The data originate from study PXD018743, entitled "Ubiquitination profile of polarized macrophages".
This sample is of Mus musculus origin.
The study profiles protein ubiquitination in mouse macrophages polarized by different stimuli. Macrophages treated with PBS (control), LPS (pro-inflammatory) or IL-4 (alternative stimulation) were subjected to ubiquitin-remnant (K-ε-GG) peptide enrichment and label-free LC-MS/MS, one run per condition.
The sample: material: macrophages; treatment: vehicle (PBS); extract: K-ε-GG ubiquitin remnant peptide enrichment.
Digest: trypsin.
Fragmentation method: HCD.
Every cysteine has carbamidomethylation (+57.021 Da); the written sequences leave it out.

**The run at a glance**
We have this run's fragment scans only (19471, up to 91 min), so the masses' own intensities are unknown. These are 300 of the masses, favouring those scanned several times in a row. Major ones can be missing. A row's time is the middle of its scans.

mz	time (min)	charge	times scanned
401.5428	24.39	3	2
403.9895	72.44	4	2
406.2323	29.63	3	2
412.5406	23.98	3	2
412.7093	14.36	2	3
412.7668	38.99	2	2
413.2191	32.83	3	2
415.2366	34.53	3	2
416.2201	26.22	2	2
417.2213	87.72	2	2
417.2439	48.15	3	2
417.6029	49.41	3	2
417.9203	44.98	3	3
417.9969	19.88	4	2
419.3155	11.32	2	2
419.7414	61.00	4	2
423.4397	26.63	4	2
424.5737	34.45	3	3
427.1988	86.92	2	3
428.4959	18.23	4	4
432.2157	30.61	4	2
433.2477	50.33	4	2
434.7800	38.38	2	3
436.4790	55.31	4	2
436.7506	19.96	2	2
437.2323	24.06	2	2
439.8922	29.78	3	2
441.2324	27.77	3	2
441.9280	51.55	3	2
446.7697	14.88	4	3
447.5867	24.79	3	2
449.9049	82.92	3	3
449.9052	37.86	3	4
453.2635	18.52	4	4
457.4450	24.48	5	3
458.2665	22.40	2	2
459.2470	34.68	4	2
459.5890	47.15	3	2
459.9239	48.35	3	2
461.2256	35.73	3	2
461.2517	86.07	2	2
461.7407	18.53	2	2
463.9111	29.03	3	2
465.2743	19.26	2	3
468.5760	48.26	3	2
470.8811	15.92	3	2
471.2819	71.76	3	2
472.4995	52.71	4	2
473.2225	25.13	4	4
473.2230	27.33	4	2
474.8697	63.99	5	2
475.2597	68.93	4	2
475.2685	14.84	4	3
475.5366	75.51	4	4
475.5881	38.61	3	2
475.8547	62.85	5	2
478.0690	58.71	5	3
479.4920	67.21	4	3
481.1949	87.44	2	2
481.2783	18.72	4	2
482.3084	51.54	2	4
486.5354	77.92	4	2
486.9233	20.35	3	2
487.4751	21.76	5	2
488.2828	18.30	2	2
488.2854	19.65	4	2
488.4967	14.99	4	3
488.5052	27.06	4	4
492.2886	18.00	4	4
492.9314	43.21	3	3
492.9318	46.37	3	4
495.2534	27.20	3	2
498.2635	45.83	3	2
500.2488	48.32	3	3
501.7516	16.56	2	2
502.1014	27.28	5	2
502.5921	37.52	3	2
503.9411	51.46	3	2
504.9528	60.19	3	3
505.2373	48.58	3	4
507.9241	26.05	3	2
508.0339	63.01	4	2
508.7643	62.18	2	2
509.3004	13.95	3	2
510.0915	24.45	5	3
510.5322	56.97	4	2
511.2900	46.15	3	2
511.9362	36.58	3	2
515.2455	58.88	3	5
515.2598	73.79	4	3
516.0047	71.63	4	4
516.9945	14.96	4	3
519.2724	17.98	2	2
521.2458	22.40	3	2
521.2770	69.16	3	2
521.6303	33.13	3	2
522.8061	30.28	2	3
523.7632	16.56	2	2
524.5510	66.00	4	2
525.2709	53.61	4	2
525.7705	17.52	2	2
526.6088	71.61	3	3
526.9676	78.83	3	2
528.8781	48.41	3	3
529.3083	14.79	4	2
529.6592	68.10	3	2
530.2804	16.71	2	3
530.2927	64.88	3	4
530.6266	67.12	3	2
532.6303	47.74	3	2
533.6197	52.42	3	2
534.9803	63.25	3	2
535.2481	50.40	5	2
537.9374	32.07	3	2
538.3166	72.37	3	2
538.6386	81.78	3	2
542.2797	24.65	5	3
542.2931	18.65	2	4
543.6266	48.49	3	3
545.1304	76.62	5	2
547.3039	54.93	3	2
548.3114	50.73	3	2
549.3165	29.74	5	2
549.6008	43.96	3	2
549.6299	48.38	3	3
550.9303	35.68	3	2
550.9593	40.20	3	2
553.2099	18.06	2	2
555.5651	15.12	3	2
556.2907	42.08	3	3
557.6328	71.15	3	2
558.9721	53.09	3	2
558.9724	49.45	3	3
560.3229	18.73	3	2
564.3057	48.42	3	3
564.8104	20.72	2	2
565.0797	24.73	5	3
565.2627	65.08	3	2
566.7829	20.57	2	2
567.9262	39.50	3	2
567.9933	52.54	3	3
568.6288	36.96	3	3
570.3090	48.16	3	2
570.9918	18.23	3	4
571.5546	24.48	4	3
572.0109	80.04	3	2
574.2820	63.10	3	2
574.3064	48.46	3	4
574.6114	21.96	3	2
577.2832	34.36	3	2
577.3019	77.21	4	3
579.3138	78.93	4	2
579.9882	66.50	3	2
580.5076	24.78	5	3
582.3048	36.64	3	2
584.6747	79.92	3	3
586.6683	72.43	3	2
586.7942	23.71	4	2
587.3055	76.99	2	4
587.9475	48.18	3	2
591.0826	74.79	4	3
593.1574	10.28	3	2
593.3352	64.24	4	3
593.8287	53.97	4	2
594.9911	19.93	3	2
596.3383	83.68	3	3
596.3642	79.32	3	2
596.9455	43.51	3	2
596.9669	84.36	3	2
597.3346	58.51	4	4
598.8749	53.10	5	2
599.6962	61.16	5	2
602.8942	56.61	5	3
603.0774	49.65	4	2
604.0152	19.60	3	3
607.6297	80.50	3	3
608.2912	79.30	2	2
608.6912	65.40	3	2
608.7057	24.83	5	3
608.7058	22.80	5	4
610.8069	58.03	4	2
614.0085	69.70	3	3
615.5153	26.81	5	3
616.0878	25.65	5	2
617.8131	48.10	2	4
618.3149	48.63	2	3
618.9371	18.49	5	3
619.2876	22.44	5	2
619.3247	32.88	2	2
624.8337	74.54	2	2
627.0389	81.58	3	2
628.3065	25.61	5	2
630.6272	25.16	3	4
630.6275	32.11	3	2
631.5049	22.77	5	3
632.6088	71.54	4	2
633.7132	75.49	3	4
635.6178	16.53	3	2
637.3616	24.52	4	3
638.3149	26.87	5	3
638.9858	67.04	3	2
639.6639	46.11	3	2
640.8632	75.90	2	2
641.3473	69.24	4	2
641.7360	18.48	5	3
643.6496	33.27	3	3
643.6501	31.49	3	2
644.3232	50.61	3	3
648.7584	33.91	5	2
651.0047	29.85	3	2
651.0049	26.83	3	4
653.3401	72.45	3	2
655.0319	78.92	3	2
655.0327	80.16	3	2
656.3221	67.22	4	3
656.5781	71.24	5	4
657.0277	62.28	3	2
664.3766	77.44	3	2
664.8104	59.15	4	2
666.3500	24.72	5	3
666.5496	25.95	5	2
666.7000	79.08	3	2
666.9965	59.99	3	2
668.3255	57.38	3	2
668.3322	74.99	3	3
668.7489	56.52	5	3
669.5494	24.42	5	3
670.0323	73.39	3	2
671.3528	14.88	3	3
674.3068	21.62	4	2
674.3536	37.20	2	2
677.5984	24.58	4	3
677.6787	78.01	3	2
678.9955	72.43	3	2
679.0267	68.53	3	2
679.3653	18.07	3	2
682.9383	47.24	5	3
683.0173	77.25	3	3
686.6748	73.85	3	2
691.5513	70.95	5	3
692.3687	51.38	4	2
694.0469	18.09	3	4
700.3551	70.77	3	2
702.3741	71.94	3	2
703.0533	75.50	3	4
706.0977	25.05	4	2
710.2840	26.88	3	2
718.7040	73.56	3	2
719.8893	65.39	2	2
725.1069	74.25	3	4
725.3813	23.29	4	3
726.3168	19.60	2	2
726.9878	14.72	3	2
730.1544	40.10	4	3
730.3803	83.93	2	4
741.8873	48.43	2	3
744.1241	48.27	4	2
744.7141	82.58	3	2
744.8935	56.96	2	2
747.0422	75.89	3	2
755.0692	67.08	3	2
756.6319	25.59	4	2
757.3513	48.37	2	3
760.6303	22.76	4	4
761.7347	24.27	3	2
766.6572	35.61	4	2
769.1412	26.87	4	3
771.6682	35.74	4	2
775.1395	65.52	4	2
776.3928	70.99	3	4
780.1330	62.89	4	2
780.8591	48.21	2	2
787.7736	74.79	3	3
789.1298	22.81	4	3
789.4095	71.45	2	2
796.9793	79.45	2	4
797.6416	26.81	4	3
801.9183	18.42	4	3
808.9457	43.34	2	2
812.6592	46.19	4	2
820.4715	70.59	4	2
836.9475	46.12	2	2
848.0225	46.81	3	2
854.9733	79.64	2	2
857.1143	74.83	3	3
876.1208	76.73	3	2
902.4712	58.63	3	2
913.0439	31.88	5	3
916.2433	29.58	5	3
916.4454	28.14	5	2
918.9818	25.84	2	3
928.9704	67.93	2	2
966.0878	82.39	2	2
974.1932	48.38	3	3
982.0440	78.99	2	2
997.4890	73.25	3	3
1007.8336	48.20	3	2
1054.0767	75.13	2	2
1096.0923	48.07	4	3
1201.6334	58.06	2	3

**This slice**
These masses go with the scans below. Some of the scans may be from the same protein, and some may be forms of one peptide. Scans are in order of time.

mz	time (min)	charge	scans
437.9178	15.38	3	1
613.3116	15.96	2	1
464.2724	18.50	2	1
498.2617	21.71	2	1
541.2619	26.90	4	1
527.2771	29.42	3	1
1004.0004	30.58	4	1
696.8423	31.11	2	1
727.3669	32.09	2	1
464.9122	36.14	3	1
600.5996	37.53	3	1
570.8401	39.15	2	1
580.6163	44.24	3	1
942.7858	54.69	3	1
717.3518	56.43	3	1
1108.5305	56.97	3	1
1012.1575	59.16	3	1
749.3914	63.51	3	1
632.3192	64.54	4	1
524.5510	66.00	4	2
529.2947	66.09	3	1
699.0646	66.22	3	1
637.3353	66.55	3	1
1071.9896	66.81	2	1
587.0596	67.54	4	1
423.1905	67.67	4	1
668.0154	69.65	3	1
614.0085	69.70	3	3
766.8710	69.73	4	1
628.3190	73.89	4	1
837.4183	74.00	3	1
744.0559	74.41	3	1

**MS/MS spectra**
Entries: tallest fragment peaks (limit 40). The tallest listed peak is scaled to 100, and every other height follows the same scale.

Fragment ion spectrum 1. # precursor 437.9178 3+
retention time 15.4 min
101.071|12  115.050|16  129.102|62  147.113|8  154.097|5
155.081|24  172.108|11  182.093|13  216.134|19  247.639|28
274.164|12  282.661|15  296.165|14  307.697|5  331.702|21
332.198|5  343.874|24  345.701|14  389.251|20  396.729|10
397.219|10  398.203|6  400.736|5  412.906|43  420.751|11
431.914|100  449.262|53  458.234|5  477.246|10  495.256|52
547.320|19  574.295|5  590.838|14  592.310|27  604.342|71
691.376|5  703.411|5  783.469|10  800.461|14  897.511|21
Ranked matches:
  QASKPPVSQK[GG]K, probability 0.99
From: ATPase family AAA domain-containing protein 2 (Atad2, G3X963)
Identified fragments:
101.071 → a1
129.102 → y1-H2O
147.113 → y1
172.108 → a2
182.093 → b2-H2O
216.134 → SK internal
247.639 → b5-H2O²⁺
296.165 → b6-H2O²⁺
345.701 → b7-H2O²⁺
389.251 → y2
397.219 → b4-H2O
398.203 → b4-NH3
400.736 → y6²⁺
431.914 → parent-H2O³⁺
449.262 → y7²⁺
458.234 → SQK[GG] internal
495.256 → b5-NH3
592.310 → b6-NH3
604.342 → y4
691.376 → b7-NH3
703.411 → y5
800.461 → y6
897.511 → y7

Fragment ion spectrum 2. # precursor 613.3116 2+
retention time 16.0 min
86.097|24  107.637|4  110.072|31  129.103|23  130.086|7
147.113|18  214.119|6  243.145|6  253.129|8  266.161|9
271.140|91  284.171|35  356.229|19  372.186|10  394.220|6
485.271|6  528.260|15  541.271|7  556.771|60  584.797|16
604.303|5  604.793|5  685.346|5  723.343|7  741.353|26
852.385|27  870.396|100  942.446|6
Ranked matches:
  LK[GG]EEAEQHK, probability 0.99
From: NF-kappa-B essential modulator (Ikbkg, O88522)
Identified fragments:
86.097 → imm L/I
110.072 → imm H
129.103 → y1-H2O
130.086 → y1-NH3
147.113 → y1
266.161 → y2-H2O
271.140 → y4²⁺
284.171 → y2
356.229 → b2
372.186 → K[GG]E internal
394.220 → y3-H2O
485.271 → b3
541.271 → y4
556.771 → y8²⁺
604.303 → parent-H2O²⁺
604.793 → parent-NH3²⁺
685.346 → b5
723.343 → y6-H2O
741.353 → y6
852.385 → y7-H2O
870.396 → y7
942.446 → b7

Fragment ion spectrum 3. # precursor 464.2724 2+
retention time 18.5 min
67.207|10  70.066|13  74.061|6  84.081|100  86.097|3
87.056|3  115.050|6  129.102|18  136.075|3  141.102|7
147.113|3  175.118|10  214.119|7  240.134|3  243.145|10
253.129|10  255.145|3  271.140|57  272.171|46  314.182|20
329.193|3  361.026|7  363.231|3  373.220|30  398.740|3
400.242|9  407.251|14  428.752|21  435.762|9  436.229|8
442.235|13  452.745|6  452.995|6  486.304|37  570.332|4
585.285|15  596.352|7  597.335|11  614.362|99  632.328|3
Ranked matches:
  AK[GG]QLTPR, probability 0.99
From: Fermitin family homolog 3 (Fermt3, Q8K1B8)
Identified fragments:
70.066 → imm P
74.061 → imm T
86.097 → imm L/I
175.118 → y1
255.145 → y2-NH3
272.171 → y2
314.182 → b2
373.220 → y3
428.752 → y6²⁺
442.235 → b3
486.304 → y4
596.352 → y5-H2O
597.335 → y5-NH3
614.362 → y5

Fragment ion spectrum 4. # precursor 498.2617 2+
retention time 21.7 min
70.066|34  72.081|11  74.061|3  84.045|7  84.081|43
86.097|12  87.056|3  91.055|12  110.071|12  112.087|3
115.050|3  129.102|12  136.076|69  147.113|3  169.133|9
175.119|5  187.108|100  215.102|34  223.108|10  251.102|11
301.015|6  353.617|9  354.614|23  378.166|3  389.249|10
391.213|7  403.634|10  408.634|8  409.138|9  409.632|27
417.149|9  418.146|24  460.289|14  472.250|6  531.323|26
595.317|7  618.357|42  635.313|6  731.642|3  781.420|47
Ranked matches:
  DVYSAAK[GG]K, probability 0.99
From: Influenza virus NS1A-binding protein homolog (Ivns1abp, Q920Q8)
Identified fragments:
72.081 → imm V
84.081 → imm K-NH3
129.102 → y1-H2O
136.076 → imm Y
147.113 → y1
187.108 → a2
215.102 → b2
223.108 → YS-CO internal
251.102 → YS internal
378.166 → b3
389.249 → y2
391.213 → y6²⁺
460.289 → y3
472.250 → SAAK[GG] internal
531.323 → y4
618.357 → y5
781.420 → y6

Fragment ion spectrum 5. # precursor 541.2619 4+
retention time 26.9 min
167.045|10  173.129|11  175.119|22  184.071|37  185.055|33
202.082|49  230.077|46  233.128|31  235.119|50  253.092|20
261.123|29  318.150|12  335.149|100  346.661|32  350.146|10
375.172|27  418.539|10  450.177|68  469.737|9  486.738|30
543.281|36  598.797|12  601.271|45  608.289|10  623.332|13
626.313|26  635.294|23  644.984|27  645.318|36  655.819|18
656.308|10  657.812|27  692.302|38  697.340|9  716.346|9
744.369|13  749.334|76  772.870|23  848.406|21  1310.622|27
Ranked matches:
  NDPYKPHPHDLVGK[GG]DCR, probability 0.99
From: Proto-oncogene c-Rel (Rel, P15307)
Identified fragments:
175.119 → y1
202.082 → a2
230.077 → b2
233.128 → PY-CO internal
235.119 → PH internal
253.092 → HD internal
261.123 → PY internal
335.149 → y2
346.661 → y4²⁺
350.146 → PHD internal
375.172 → y5²⁺
450.177 → y3
601.271 → b10²⁺
623.332 → PYKPH internal
644.984 → y15³⁺
645.318 → y15³⁺+i
655.819 → y10²⁺
657.812 → b11²⁺
697.340 → PHPHDL internal
749.334 → y5
772.870 → y12²⁺
848.406 → y6
1310.622 → y10

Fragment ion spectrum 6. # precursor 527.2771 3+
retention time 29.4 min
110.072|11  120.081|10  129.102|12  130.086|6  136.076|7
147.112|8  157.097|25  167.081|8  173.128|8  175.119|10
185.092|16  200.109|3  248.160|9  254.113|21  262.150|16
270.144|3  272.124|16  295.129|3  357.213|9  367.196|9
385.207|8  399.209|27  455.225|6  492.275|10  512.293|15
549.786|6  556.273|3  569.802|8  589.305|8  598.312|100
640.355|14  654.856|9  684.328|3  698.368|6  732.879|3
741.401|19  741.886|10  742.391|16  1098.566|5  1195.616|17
Ranked matches:
  PSSLPDK[GG]TQLHSR, probability 0.99
From: Fermitin family homolog 3 (Fermt3, Q8K1B8)
Identified fragments:
110.072 → imm H
157.097 → a2
167.081 → b2-H2O
175.119 → y1
185.092 → b2
200.109 → y3²⁺
254.113 → b3-H2O
262.150 → y2
272.124 → b3
357.213 → a4
367.196 → b4-H2O
385.207 → b4
399.209 → y3
455.225 → PDK[GG] internal
492.275 → y7²⁺
512.293 → y4
549.786 → y8²⁺
556.273 → PDK[GG]T internal
589.305 → y9-H2O²⁺
598.312 → y9²⁺
640.355 → y5
654.856 → y10²⁺
684.328 → PDK[GG]TQ internal
698.368 → y11²⁺
732.879 → y12-H2O²⁺
741.401 → y6
741.886 → y12²⁺
742.391 → y12²⁺+i
1098.566 → y8
1195.616 → y9

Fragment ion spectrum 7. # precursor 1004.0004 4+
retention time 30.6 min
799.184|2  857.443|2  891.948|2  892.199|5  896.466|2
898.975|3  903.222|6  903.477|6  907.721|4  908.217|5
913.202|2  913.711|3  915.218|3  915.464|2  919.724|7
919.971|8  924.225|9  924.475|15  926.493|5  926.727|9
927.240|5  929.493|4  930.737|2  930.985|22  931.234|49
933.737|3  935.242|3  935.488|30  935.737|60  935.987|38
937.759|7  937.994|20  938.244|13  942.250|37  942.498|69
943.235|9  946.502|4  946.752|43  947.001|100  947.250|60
Ranked matches: no peptide assigned

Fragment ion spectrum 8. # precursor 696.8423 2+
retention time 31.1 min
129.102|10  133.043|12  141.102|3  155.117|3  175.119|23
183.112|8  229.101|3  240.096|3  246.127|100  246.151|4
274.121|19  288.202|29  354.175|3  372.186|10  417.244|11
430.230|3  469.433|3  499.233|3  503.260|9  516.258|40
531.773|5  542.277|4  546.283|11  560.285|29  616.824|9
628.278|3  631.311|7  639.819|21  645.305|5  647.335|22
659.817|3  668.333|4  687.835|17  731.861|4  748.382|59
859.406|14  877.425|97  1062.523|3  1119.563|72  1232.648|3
Ranked matches:
  CLK[GG]ETTEEIR, probability 0.99
From: Short-chain dehydrogenase/reductase 3 (Dhrs3, O88876)
Identified fragments:
133.043 → a1
175.119 → y1
246.127 → a2
274.121 → b2
288.202 → y2
354.175 → K[GG]E-H2O internal
372.186 → K[GG]E internal
417.244 → y3
499.233 → b3-NH3
516.258 → b3
546.283 → y4
560.285 → y8²⁺
616.824 → y9²⁺
628.278 → b4-NH3
645.305 → b4
647.335 → y5
687.835 → parent-H2O²⁺
748.382 → y6
859.406 → y7-H2O
877.425 → y7
1119.563 → y8
1232.648 → y9

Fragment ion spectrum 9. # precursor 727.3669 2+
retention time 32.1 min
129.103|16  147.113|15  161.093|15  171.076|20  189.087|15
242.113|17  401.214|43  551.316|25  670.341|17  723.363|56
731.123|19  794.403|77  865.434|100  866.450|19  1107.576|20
Ranked matches:
  STASK[GG]AAGDGFTVK, probability 0.99
From: ATPase family AAA domain-containing protein 2 (Atad2, G3X963)
Identified fragments:
129.103 → y1-H2O
147.113 → y1
161.093 → a2
171.076 → b2-H2O
189.087 → b2
242.113 → b3-H2O
401.214 → ASK[GG] internal
551.316 → y5
723.363 → y7
794.403 → y8
865.434 → y9
1107.576 → y10

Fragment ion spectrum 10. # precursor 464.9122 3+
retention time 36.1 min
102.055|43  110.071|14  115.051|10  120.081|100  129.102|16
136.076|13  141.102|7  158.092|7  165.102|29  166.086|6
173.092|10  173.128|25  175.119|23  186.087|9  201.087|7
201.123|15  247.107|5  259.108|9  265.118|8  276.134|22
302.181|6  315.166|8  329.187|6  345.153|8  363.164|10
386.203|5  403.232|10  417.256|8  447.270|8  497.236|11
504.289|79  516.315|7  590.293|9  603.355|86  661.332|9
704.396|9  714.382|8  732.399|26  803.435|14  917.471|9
Ranked matches:
  FQSLNAEVSK[GG]R, probability 0.99
From: Leukocyte elastase inhibitor A (Serpinb1a, Q9D154)
Identified fragments:
102.055 → imm E
120.081 → imm F
158.092 → y1-NH3
173.092 → AE-CO internal
173.128 → SL-CO internal
175.119 → y1
186.087 → NA internal
201.087 → AE internal
201.123 → SL internal
259.108 → b2-NH3
276.134 → b2
302.181 → y4²⁺
315.166 → SLN internal
345.153 → b3-H2O
363.164 → b3
386.203 → SLNA internal
417.256 → y2
504.289 → y3
590.293 → b5
603.355 → y4
661.332 → b6
714.382 → y5-H2O
732.399 → y5
803.435 → y6
917.471 → y7

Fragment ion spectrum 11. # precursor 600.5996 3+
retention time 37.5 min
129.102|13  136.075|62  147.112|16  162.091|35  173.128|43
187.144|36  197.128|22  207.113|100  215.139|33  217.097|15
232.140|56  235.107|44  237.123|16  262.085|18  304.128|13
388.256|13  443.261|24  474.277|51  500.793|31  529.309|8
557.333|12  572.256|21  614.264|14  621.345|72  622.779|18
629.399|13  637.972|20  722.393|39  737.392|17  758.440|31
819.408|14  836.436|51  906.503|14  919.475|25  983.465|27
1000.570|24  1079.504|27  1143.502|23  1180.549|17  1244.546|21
Ranked matches:
  FSGTYTCM[Oxidation]NTFK[GG]GR, probability 0.99
From: Short-chain dehydrogenase/reductase 3 (Dhrs3, O88876)
Identified fragments:
136.075 → imm Y
207.113 → a2
217.097 → b2-H2O
232.140 → y2
235.107 → b2
262.085 → TC internal
474.277 → y3
572.256 → y8²⁺
614.264 → y9-NH3²⁺
621.345 → y4
622.779 → y9²⁺
722.393 → y5
819.408 → y6-NH3
836.436 → y6
919.475 → y7-CH4SO
983.465 → y7
1079.504 → y8-CH4SO
1143.502 → y8
1180.549 → y9-CH4SO
1244.546 → y9

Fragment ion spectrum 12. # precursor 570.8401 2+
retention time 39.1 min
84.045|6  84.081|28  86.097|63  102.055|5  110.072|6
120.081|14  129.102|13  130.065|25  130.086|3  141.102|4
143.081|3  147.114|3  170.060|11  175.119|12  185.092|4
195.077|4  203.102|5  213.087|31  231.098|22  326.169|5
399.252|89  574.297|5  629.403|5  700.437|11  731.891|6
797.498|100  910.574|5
Ranked matches:
  ETIPAK[GG]LVR, probability 0.99
From: Sulfiredoxin-1 (Srxn1, Q9D975)
Identified fragments:
84.045 → imm E-H2O
86.097 → imm L/I
102.055 → a1
175.119 → y1
203.102 → a2
213.087 → b2-H2O
231.098 → b2
326.169 → b3-H2O
399.252 → y6²⁺
629.403 → y4
700.437 → y5
797.498 → y6
910.574 → y7

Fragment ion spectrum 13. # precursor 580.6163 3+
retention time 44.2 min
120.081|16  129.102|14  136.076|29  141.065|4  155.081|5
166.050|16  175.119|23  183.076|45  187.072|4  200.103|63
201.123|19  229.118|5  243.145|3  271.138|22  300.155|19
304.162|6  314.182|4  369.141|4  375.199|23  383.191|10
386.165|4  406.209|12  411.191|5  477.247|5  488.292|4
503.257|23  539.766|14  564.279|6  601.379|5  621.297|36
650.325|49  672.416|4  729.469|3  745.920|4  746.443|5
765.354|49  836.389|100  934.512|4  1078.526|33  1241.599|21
Ranked matches:
  AQADIYK[GG]ADFQAER, probability 0.99
From: NF-kappa-B essential modulator (Ikbkg, O88522)
Identified fragments:
120.081 → imm F
136.076 → imm Y
175.119 → y1
183.076 → b2-NH3
187.072 → AD internal
200.103 → b2
201.123 → DI-CO internal
229.118 → DI internal
243.145 → a3
271.138 → b3
300.155 → ADI internal
304.162 → y2
314.182 → K[GG]A internal
369.141 → b4-NH3
375.199 → y3
386.165 → b4
406.209 → YK[GG] internal
477.247 → YK[GG]A internal
503.257 → y4
539.766 → y8²⁺
621.297 → y9²⁺
650.325 → y5
765.354 → y6
836.389 → y7
1078.526 → y8
1241.599 → y9

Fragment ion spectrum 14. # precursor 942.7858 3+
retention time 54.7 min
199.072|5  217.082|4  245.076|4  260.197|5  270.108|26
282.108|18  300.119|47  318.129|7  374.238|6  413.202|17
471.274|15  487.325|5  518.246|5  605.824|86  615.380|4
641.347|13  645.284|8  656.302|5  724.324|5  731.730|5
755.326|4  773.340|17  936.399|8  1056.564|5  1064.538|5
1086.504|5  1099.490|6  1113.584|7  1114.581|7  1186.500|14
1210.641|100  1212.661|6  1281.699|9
Ranked matches:
  DTTLSYYK[GG]SQDEAPGDPTQQLNLK, probability 0.99
From: Fermitin family homolog 3 (Fermt3, Q8K1B8)
Identified fragments:
199.072 → b2-H2O
217.082 → b2
245.076 → DE internal
260.197 → y2
270.108 → PGD internal
300.119 → b3-H2O
318.129 → b3
374.238 → y3
413.202 → b4-H2O
471.274 → y8²⁺
487.325 → y4
518.246 → b5
605.824 → y11²⁺
615.380 → y5
641.347 → y12²⁺
656.302 → SYYK[GG] internal
773.340 → b12²⁺
1056.564 → y9
1064.538 → y18-H2O²⁺
1086.504 → b8
1113.584 → y10
1114.581 → y10+i
1210.641 → y11
1281.699 → y12

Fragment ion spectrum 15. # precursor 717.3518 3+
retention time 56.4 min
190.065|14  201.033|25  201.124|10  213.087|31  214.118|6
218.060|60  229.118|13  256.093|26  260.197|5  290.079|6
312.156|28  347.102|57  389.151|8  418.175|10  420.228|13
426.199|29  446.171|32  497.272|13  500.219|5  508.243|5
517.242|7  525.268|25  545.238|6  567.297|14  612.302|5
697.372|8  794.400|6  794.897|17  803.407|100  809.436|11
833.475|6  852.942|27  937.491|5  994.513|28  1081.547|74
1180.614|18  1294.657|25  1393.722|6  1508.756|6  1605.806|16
Ranked matches:
  GCEVVPDVNVSGQK[GG]FCIK, probability 0.99
From: Fermitin family homolog 3 (Fermt3, Q8K1B8)
Identified fragments:
190.065 → a2
201.124 → EV-CO internal
213.087 → PD internal
214.118 → VN internal
218.060 → b2
229.118 → EV internal
260.197 → y2
290.079 → CE internal
312.156 → VPD internal
347.102 → b3
389.151 → CEV internal
418.175 → a4
420.228 → y3
426.199 → PDVN internal
446.171 → b4
517.242 → a5
525.268 → PDVNV internal
545.238 → b5
567.297 → y4
612.302 → PDVNVS internal
697.372 → y11²⁺
794.400 → y13-H2O²⁺
794.897 → y13-NH3²⁺
803.407 → y13²⁺
809.436 → y5
852.942 → y14²⁺
937.491 → y6
994.513 → y7
1081.547 → y8
1180.614 → y9
1294.657 → y10
1393.722 → y11
1508.756 → y12
1605.806 → y13

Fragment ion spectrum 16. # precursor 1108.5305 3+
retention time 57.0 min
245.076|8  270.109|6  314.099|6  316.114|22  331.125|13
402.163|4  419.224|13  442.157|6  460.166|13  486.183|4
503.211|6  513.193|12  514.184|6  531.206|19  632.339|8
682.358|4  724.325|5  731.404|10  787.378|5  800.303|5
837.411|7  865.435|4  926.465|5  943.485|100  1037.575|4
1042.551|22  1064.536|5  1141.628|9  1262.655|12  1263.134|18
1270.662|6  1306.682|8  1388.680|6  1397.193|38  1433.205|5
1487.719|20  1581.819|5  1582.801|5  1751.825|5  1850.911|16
Ranked matches:
  SQDEAPGDPTQQLNLK[GG]GCEVVPDVNVSGQK, probability 0.90
From: Fermitin family homolog 3 (Fermt3, Q8K1B8)
Identified fragments:
245.076 → DE internal
270.109 → PGD internal
314.099 → b3-NH3
316.114 → DEA internal
331.125 → b3
419.224 → y4
442.157 → b4-H2O
460.166 → b4
503.211 → a5
513.193 → b5-H2O
514.184 → b5-NH3
531.206 → b5
632.339 → y6
731.404 → y7
800.303 → b8
865.435 → y15²⁺
926.465 → y9-NH3
943.485 → y9
1042.551 → y10
1141.628 → y11
1262.655 → y22²⁺
1270.662 → y12
1388.680 → y25-NH3²⁺
1397.193 → y25²⁺
1487.719 → y14

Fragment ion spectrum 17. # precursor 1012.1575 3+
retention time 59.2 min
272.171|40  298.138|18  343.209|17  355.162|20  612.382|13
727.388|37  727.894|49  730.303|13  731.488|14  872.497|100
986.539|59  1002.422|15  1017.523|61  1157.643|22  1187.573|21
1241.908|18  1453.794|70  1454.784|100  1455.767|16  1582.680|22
Ranked matches:
  AGGSN[Deamidated]GGSGNK[GG]PQGPEAPAEGLNPYGLVAPR, probability 0.50
  AGGSNGGSGN[Deamidated]K[GG]PQGPEAPAEGLNPYGLVAPR, probability 0.10
From: Fermitin family homolog 3 (Fermt3, Q8K1B8), if the peptide is right
Identified fragments for the leading candidate:
272.171 → y2
298.138 → PEA internal
343.209 → y3
355.162 → GPEA internal
612.382 → y6
727.388 → y14²⁺
727.894 → y14²⁺+i
872.497 → y8
986.539 → y9
1002.422 → b11

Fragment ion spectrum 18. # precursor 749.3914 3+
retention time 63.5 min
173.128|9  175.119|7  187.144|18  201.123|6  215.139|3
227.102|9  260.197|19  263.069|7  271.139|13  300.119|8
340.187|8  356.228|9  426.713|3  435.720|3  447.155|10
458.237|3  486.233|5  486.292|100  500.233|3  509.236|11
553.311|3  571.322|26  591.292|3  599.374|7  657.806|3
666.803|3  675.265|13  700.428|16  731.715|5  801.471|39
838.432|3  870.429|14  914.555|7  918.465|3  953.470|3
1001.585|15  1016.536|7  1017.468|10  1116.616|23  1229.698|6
Ranked matches:
  LK[GG]GSAPSDM[Oxidation]LDSLTTIPELK, probability 0.99
From: Fermitin family homolog 3 (Fermt3, Q8K1B8)
Identified fragments:
173.128 → SL-CO internal
187.144 → LT-CO internal
201.123 → SL internal
215.139 → LT internal
227.102 → PE internal
260.197 → y2
263.069 → DM[Oxidation] internal
300.119 → PSD internal
340.187 → IPE internal
356.228 → b2
426.713 → b8-H2O²⁺
435.720 → b8²⁺
447.155 → PSDM[Oxidation] internal
458.237 → K[GG]GSA internal
486.292 → y4
500.233 → b9-H2O²⁺
509.236 → b9²⁺
553.311 → b5-H2O
571.322 → b5
599.374 → y5
657.806 → b12-H2O²⁺
666.803 → b12²⁺
675.265 → PSDM[Oxidation]LD internal
700.428 → y6
801.471 → y7
838.432 → y15²⁺
870.429 → b8
914.555 → y8
953.470 → b9-CH4SO
1001.585 → y9
1017.468 → b9
1116.616 → y10
1229.698 → y11

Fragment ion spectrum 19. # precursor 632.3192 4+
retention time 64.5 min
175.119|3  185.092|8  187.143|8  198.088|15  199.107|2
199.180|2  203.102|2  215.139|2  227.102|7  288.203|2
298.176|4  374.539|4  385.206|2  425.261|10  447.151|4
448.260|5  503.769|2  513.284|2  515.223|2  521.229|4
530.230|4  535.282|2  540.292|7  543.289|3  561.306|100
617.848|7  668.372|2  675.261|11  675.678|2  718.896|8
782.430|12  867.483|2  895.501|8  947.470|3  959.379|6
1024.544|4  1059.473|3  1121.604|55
Ranked matches:
  GSAPSDM[Oxidation]LDSLTTIPELK[GG]DHLR, probability 0.99
From: Fermitin family homolog 3 (Fermt3, Q8K1B8)
Identified fragments:
175.119 → y1
185.092 → PS internal
187.143 → LT-CO internal
198.088 → b3-H2O
199.107 → PE-CO internal
203.102 → TT internal
215.139 → LT internal
227.102 → PE internal
288.203 → y2
374.539 → y8³⁺
425.261 → y3
447.151 → PSDM[Oxidation] internal
448.260 → y6²⁺
503.769 → y7-H2O²⁺
540.292 → y4
561.306 → y8²⁺
617.848 → y9²⁺
668.372 → y10²⁺
675.261 → PSDM[Oxidation]LD internal
718.896 → y11²⁺
782.430 → y5
959.379 → b10-H2O
1024.544 → y7
1121.604 → y8

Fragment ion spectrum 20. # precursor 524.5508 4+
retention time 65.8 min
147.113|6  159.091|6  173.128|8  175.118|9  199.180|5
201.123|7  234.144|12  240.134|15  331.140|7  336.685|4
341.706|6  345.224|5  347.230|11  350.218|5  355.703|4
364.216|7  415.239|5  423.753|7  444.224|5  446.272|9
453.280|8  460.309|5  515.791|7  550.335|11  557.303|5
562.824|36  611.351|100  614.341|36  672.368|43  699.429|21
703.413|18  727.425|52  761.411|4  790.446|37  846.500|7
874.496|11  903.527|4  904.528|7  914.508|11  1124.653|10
Ranked matches:
  VRFPNLFPPLK[GG]PETVAR, probability 0.99
From: Short-chain dehydrogenase/reductase 3 (Dhrs3, O88876)
Identified fragments:
173.128 → TV-CO internal
175.118 → y1
201.123 → TV internal
336.685 → y6²⁺
345.224 → y3
355.703 → b6-NH3²⁺
364.216 → b6²⁺
446.272 → y4
453.280 → PLK[GG] internal
550.335 → PPLK[GG] internal
557.303 → y5-H2O
562.824 → y9²⁺
611.351 → y10²⁺
614.341 → b5
672.368 → y6
699.429 → a6
703.413 → b11-H2O²⁺
727.425 → b6
846.500 → a7
874.496 → b7
914.508 → y7

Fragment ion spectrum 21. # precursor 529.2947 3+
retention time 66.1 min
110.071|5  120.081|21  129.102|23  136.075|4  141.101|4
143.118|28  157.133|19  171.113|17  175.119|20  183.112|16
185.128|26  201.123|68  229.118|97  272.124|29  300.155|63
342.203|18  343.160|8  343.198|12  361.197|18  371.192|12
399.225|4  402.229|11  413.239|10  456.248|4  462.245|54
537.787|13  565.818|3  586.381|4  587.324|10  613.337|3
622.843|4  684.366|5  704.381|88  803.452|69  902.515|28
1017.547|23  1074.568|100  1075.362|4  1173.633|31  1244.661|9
Ranked matches:
  IDLAVGDVVK[GG]TWR, probability 0.99
From: Fermitin family homolog 3 (Fermt3, Q8K1B8)
Identified fragments:
143.118 → AV-CO internal
157.133 → LA-CO internal
171.113 → AV internal
175.119 → y1
185.128 → LA internal
201.123 → a2
229.118 → b2
272.124 → VGD internal
300.155 → DLA internal
342.203 → b3
343.160 → AVGD internal
361.197 → y2
371.192 → VGDV internal
399.225 → DLAV internal
402.229 → y5²⁺
413.239 → b4
462.245 → y3
537.787 → y8²⁺
587.324 → y9²⁺
613.337 → b11²⁺
622.843 → y10²⁺
704.381 → y4
803.452 → y5
902.515 → y6
1017.547 → y7
1074.568 → y8
1173.633 → y9
1244.661 → y10

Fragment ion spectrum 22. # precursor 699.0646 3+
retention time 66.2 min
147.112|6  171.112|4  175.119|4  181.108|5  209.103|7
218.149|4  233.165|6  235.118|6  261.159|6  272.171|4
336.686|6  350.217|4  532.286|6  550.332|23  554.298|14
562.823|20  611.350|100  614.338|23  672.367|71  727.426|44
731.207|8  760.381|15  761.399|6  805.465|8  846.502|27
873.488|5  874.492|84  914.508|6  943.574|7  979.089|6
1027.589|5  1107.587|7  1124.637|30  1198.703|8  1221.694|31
The same neutral mass as scan 20, in a different charge state and at about the same time. The peaks in common include that scan's b6, b7, y1, y6, y6²⁺, y7, y9²⁺ and y10²⁺.
Ranked matches:
  VRFPNLFPPLK[GG]PETVAR, probability 0.99
From: Short-chain dehydrogenase/reductase 3 (Dhrs3, O88876)
Identified fragments:
171.112 → VA internal
175.119 → y1
233.165 → LF-CO internal
261.159 → LF internal
336.686 → y6²⁺
550.332 → PPLK[GG] internal
562.823 → y9²⁺
611.350 → y10²⁺
614.338 → b5
672.367 → y6
727.426 → b6
846.502 → a7
874.492 → b7
914.508 → y7
1027.589 → y8
1124.637 → y9
1221.694 → y10

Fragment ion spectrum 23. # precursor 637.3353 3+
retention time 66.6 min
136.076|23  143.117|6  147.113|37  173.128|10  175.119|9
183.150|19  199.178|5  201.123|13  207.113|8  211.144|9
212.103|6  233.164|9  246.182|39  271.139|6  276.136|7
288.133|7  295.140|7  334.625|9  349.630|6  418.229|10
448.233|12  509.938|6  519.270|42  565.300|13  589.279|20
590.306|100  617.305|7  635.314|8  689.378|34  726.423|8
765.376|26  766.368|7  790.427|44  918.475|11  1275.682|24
Ranked matches:
  ASFSK[GG]PLFQTVAAICR, probability 0.99
From: Fermitin family homolog 3 (Fermt3, Q8K1B8)
Identified fragments:
173.128 → TV-CO internal
175.119 → y1
183.150 → PL-CO internal
201.123 → TV internal
211.144 → PL internal
276.136 → FQ internal
288.133 → b3-H2O
448.233 → y3
519.270 → y4
590.306 → y5
617.305 → b5-H2O
635.314 → b5
689.378 → y6
790.427 → y7
918.475 → y8
1275.682 → y11

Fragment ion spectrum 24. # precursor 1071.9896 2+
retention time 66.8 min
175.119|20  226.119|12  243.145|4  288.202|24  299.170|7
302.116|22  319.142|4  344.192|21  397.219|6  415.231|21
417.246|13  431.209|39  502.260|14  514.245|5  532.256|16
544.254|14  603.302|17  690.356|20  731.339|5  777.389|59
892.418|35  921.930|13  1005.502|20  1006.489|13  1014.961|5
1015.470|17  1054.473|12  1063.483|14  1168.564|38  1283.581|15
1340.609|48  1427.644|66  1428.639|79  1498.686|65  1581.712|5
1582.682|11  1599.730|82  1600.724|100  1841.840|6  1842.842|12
Ranked matches:
  [Acetyl]-AGMK[GG]TASGDYIDSSWELR, probability 0.99
From: Fermitin family homolog 3 (Fermt3, Q8K1B8)
Identified fragments:
175.119 → y1
288.202 → y2
302.116 → b3
344.192 → K[GG]T internal
397.219 → K[GG]TA-H2O internal
415.231 → K[GG]TA internal
417.246 → y3
431.209 → GMK[GG] internal
502.260 → K[GG]TAS internal
532.256 → GMK[GG]T internal
544.254 → b4
690.356 → y5
777.389 → y6
892.418 → y7
1005.502 → y8
1015.470 → y17²⁺
1063.483 → parent-NH3²⁺
1168.564 → y9
1283.581 → y10
1340.609 → y11
1427.644 → y12
1428.639 → y12+i
1498.686 → y13
1581.712 → y14-H2O
1599.730 → y14
1600.724 → y14+i

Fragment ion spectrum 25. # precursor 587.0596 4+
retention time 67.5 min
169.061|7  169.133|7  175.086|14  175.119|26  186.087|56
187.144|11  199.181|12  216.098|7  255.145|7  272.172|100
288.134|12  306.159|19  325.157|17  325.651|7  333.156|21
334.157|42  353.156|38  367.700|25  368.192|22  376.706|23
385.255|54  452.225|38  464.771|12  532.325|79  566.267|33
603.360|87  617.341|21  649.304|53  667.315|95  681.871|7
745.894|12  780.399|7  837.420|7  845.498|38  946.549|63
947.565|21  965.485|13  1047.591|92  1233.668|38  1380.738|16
Ranked matches:
  SQHVNTLGQFWTTK[GG]AFLPR, probability 0.99
From: Short-chain dehydrogenase/reductase 3 (Dhrs3, O88876)
Identified fragments:
175.119 → y1
186.087 → GQ internal
216.098 → b2
255.145 → y2-NH3
272.172 → y2
288.134 → WT internal
306.159 → FW-CO internal
325.651 → b6-NH3²⁺
333.156 → GQF internal
334.157 → FW internal
353.156 → b3
385.255 → y3
452.225 → b4
464.771 → y7-H2O²⁺
532.325 → y4
566.267 → b5
603.360 → y5
617.341 → y9²⁺
649.304 → b6-H2O
667.315 → b6
681.871 → y10-H2O²⁺
745.894 → y11-H2O²⁺
780.399 → b7
837.420 → b8
845.498 → y6
946.549 → y7
965.485 → b9
1047.591 → y8
1233.668 → y9
1380.738 → y10

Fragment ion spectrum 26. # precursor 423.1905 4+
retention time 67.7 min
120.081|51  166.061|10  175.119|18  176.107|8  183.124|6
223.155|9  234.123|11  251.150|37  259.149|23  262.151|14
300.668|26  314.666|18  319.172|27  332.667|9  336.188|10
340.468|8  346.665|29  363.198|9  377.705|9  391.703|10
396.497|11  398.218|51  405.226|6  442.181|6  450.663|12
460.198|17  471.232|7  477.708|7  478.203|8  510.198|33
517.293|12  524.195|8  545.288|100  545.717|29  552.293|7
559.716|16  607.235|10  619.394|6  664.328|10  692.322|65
Ranked matches: unassigned

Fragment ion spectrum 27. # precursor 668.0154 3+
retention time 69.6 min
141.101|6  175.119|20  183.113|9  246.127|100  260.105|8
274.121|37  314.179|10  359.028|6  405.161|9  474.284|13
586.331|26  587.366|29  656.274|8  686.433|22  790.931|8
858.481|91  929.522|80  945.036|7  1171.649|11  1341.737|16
Ranked matches:
  CLMQQGIK[GG]AGDVLWLR, probability 0.99
From: Fermitin family homolog 3 (Fermt3, Q8K1B8)
Identified fragments:
175.119 → y1
246.127 → a2
260.105 → MQ internal
274.121 → b2
314.179 → K[GG]A internal
405.161 → b3
474.284 → y3
586.331 → y9²⁺
587.366 → y4
686.433 → y5
790.931 → y13-NH3²⁺
858.481 → y7
929.522 → y8
1171.649 → y9

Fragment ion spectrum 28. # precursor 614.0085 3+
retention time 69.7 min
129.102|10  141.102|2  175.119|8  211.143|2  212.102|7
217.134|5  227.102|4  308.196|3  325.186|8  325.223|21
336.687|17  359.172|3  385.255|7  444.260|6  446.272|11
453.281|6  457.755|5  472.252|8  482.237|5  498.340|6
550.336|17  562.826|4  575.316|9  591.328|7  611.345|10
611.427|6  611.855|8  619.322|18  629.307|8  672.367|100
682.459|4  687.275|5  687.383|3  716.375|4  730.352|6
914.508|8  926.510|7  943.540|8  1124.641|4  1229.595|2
Against scan 22, this peptide measures about 255.17 Da lighter. The peaks in common include scan 22's y1, y6, y6²⁺, y7, y9, y9²⁺ and y10²⁺. Moved by the same mass: scan 22's b5 to 359.172 (b3 here), b6 to 472.252 (b4 here), b7 to 619.322 (b5 here).
Ranked matches:
  FPNLFPPLK[GG]PETVAR, probability 0.99
From: Short-chain dehydrogenase/reductase 3 (Dhrs3, O88876)
Identified fragments:
175.119 → y1
211.143 → PL internal
212.102 → PN internal
217.134 → a2
227.102 → PE internal
308.196 → PPL internal
325.186 → PNL internal
336.687 → y6²⁺
359.172 → b3
444.260 → a4
446.272 → y4
453.281 → PLK[GG] internal
457.755 → y7²⁺
472.252 → b4
550.336 → PPLK[GG] internal
562.826 → y9²⁺
575.316 → y5
591.328 → a5
611.345 → y10²⁺
619.322 → b5
672.367 → y6
716.375 → b6
914.508 → y7
926.510 → b8
1124.641 → y9

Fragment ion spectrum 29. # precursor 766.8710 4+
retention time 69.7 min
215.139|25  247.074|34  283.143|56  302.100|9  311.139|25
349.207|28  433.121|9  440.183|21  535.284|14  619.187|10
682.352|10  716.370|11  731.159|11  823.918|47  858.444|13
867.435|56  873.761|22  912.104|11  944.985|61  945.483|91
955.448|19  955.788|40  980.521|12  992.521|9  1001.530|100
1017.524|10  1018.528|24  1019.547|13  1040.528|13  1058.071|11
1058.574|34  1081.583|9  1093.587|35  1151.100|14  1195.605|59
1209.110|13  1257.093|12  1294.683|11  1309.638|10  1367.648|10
Ranked matches:
  SLMDSDDDALLK[GG]SQHVNTLGQFWTTK, probability 0.99
From: Short-chain dehydrogenase/reductase 3 (Dhrs3, O88876)
Identified fragments:
215.139 → TL internal
247.074 → MD internal
302.100 → DDA internal
349.207 → y3
433.121 → DSDD internal
535.284 → y4
682.352 → y5
716.370 → y12²⁺
823.918 → y14²⁺
867.435 → y7
944.985 → y15²⁺
945.483 → y15²⁺+i
955.448 → y24³⁺
955.788 → y24³⁺+i
980.521 → y8
992.521 → y16-H2O²⁺
1001.530 → y16²⁺
1058.071 → y17²⁺
1081.583 → y9
1093.587 → y18²⁺
1151.100 → y19²⁺
1195.605 → y10
1257.093 → b22-NH3²⁺
1294.683 → y11
1309.638 → y22²⁺

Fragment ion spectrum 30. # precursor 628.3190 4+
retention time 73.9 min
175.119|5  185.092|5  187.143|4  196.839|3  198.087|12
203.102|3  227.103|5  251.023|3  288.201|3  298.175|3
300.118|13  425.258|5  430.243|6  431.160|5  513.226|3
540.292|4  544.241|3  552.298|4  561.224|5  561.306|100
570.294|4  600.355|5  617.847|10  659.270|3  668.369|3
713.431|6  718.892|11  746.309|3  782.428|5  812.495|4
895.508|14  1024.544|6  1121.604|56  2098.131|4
Relative to scan 19, the neutral mass is about 16.00 Da lighter. Shared peaks include that scan's y4, y5, y7, y8, y8²⁺, y9²⁺, y10²⁺ and y11²⁺.
Ranked matches:
  GSAPSDMLDSLTTIPELK[GG]DHLR, probability 0.99
From: Fermitin family homolog 3 (Fermt3, Q8K1B8)
Identified fragments:
175.119 → y1
185.092 → PS internal
198.087 → b3-H2O
203.102 → TT internal
227.103 → PE internal
288.201 → y2
300.118 → PSD internal
425.258 → y3
431.160 → PSDM internal
540.292 → y4
544.241 → PSDML internal
552.298 → y8-H2O²⁺
561.306 → y8²⁺
617.847 → y9²⁺
659.270 → PSDMLD internal
668.369 → y10²⁺
718.892 → y11²⁺
782.428 → y5
895.508 → y6
1024.544 → y7
1121.604 → y8

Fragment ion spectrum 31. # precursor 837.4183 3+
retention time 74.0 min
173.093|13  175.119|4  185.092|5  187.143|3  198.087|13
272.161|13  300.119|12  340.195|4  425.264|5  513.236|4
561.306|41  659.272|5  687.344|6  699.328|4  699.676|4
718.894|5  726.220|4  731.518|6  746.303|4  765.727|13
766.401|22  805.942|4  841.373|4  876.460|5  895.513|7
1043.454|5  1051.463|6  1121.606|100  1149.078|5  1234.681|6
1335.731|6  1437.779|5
The same neutral mass as scan 30, in a different charge state and at about the same time. Recurring here: that scan's y1, y3, y6, y8, y8²⁺ and y11²⁺.
Ranked matches:
  GSAPSDMLDSLTTIPELK[GG]DHLR, probability 0.90
From: Fermitin family homolog 3 (Fermt3, Q8K1B8)
Identified fragments:
175.119 → y1
185.092 → PS internal
198.087 → b3-H2O
300.119 → PSD internal
425.264 → y3
561.306 → y8²⁺
659.272 → PSDMLD internal
718.894 → y11²⁺
765.727 → y19³⁺
876.460 → y14²⁺
895.513 → y6
1121.606 → y8
1234.681 → y9
1335.731 → y10

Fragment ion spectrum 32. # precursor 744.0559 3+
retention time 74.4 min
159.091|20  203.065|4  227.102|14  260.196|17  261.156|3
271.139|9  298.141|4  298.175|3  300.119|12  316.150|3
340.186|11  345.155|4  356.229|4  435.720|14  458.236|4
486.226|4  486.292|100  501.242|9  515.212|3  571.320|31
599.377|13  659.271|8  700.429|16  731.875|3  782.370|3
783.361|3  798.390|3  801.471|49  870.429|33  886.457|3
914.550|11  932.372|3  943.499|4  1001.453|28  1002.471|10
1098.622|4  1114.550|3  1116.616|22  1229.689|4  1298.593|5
Compared with scan 18, the neutral mass is about 16.01 Da lighter. The peaks in common include that scan's y2, y4, y5, y6, y7, y8, y10 and y11. Moved by the same mass, divided by the ion's charge: scan 18's b9²⁺ to 501.242.
Ranked matches:
  LK[GG]GSAPSDMLDSLTTIPELK, probability 0.99
From: Fermitin family homolog 3 (Fermt3, Q8K1B8)
Identified fragments:
203.065 → SD internal
227.102 → PE internal
260.196 → y2
298.141 → LDS-H2O internal
300.119 → PSD internal
316.150 → LDS internal
340.186 → IPE internal
356.229 → b2
435.720 → b8²⁺
458.236 → K[GG]GSA internal
486.292 → y4
501.242 → b9²⁺
571.320 → b5
599.377 → y5
659.271 → PSDMLD internal
700.429 → y6
801.471 → y7
870.429 → b8
914.550 → y8
1114.550 → b10
1116.616 → y10
1229.689 → y11
1298.593 → b12-H2O

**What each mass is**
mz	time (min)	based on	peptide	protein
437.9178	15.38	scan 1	QASKPPVSQK[GG]K	Atad2
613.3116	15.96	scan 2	LK[GG]EEAEQHK	Ikbkg
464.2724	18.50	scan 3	AK[GG]QLTPR	Fermt3
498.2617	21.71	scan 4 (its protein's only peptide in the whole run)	DVYSAAK[GG]K	Ivns1abp (rests on one peptide)
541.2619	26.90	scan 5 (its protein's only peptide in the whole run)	NDPYKPHPHDLVGK[GG]DCR	Rel (rests on one peptide)
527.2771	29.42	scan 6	PSSLPDK[GG]TQLHSR	Fermt3
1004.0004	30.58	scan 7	not assigned	-
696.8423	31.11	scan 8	CLK[GG]ETTEEIR	Dhrs3
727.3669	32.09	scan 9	STASK[GG]AAGDGFTVK	Atad2
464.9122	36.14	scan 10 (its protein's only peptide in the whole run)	FQSLNAEVSK[GG]R	Serpinb1a (rests on one peptide)
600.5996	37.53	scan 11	FSGTYTCM[Oxidation]NTFK[GG]GR	Dhrs3
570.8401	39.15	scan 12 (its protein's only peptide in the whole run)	ETIPAK[GG]LVR	Srxn1 (rests on one peptide)
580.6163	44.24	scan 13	AQADIYK[GG]ADFQAER	Ikbkg
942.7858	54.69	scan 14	DTTLSYYK[GG]SQDEAPGDPTQQLNLK	Fermt3
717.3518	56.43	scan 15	GCEVVPDVNVSGQK[GG]FCIK	Fermt3
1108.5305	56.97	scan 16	SQDEAPGDPTQQLNLK[GG]GCEVVPDVNVSGQK	Fermt3
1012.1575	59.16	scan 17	AGGSN[Deamidated]GGSGNK[GG]PQGPEAPAEGLNPYGLVAPR (only a guess)	Fermt3, if the peptide is right
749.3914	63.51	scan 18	LK[GG]GSAPSDM[Oxidation]LDSLTTIPELK	Fermt3
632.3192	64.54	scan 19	GSAPSDM[Oxidation]LDSLTTIPELK[GG]DHLR	Fermt3
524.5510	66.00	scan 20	VRFPNLFPPLK[GG]PETVAR	Dhrs3
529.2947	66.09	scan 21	IDLAVGDVVK[GG]TWR	Fermt3
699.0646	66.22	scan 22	VRFPNLFPPLK[GG]PETVAR	Dhrs3
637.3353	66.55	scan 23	ASFSK[GG]PLFQTVAAICR	Fermt3
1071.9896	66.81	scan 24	[Acetyl]-AGMK[GG]TASGDYIDSSWELR	Fermt3
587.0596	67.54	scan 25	SQHVNTLGQFWTTK[GG]AFLPR	Dhrs3
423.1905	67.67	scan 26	not assigned	-
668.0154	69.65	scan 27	CLMQQGIK[GG]AGDVLWLR	Fermt3
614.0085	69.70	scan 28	FPNLFPPLK[GG]PETVAR	Dhrs3
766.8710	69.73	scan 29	SLMDSDDDALLK[GG]SQHVNTLGQFWTTK	Dhrs3
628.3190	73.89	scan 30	GSAPSDMLDSLTTIPELK[GG]DHLR	Fermt3
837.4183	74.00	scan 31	GSAPSDMLDSLTTIPELK[GG]DHLR	Fermt3
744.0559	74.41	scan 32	LK[GG]GSAPSDMLDSLTTIPELK	Fermt3

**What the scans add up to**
- Scans 1 and 9: 2 peptides of ATPase family AAA domain-containing protein 2 (Atad2, G3X963). These scans cover residues 49-62 and 913-923 of its 1364 residues.
- Scans 2 and 13: 2 peptides of NF-kappa-B essential modulator (Ikbkg, O88522). These scans cover residues 277-285 and 296-309 of its 412 residues.
- Scans 3, 6, 14, 15, 16, 18, 19, 21, 23, 24, 27, 30, 31 and 32: 11 peptides of Fermitin family homolog 3 (Fermt3, Q8K1B8). These scans cover residues 2-19, 114-129, 216-228, 235-250, 334-357, 378-419, 515-521 and 579-591 of its 665 residues. Scan 17 may belong here too.
- Scans 8, 11, 20, 22, 25, 28 and 29: 6 peptides of Short-chain dehydrogenase/reductase 3 (Dhrs3, O88876). These scans cover residues 75-84, 131-161, 232-248 and 288-301 of its 302 residues.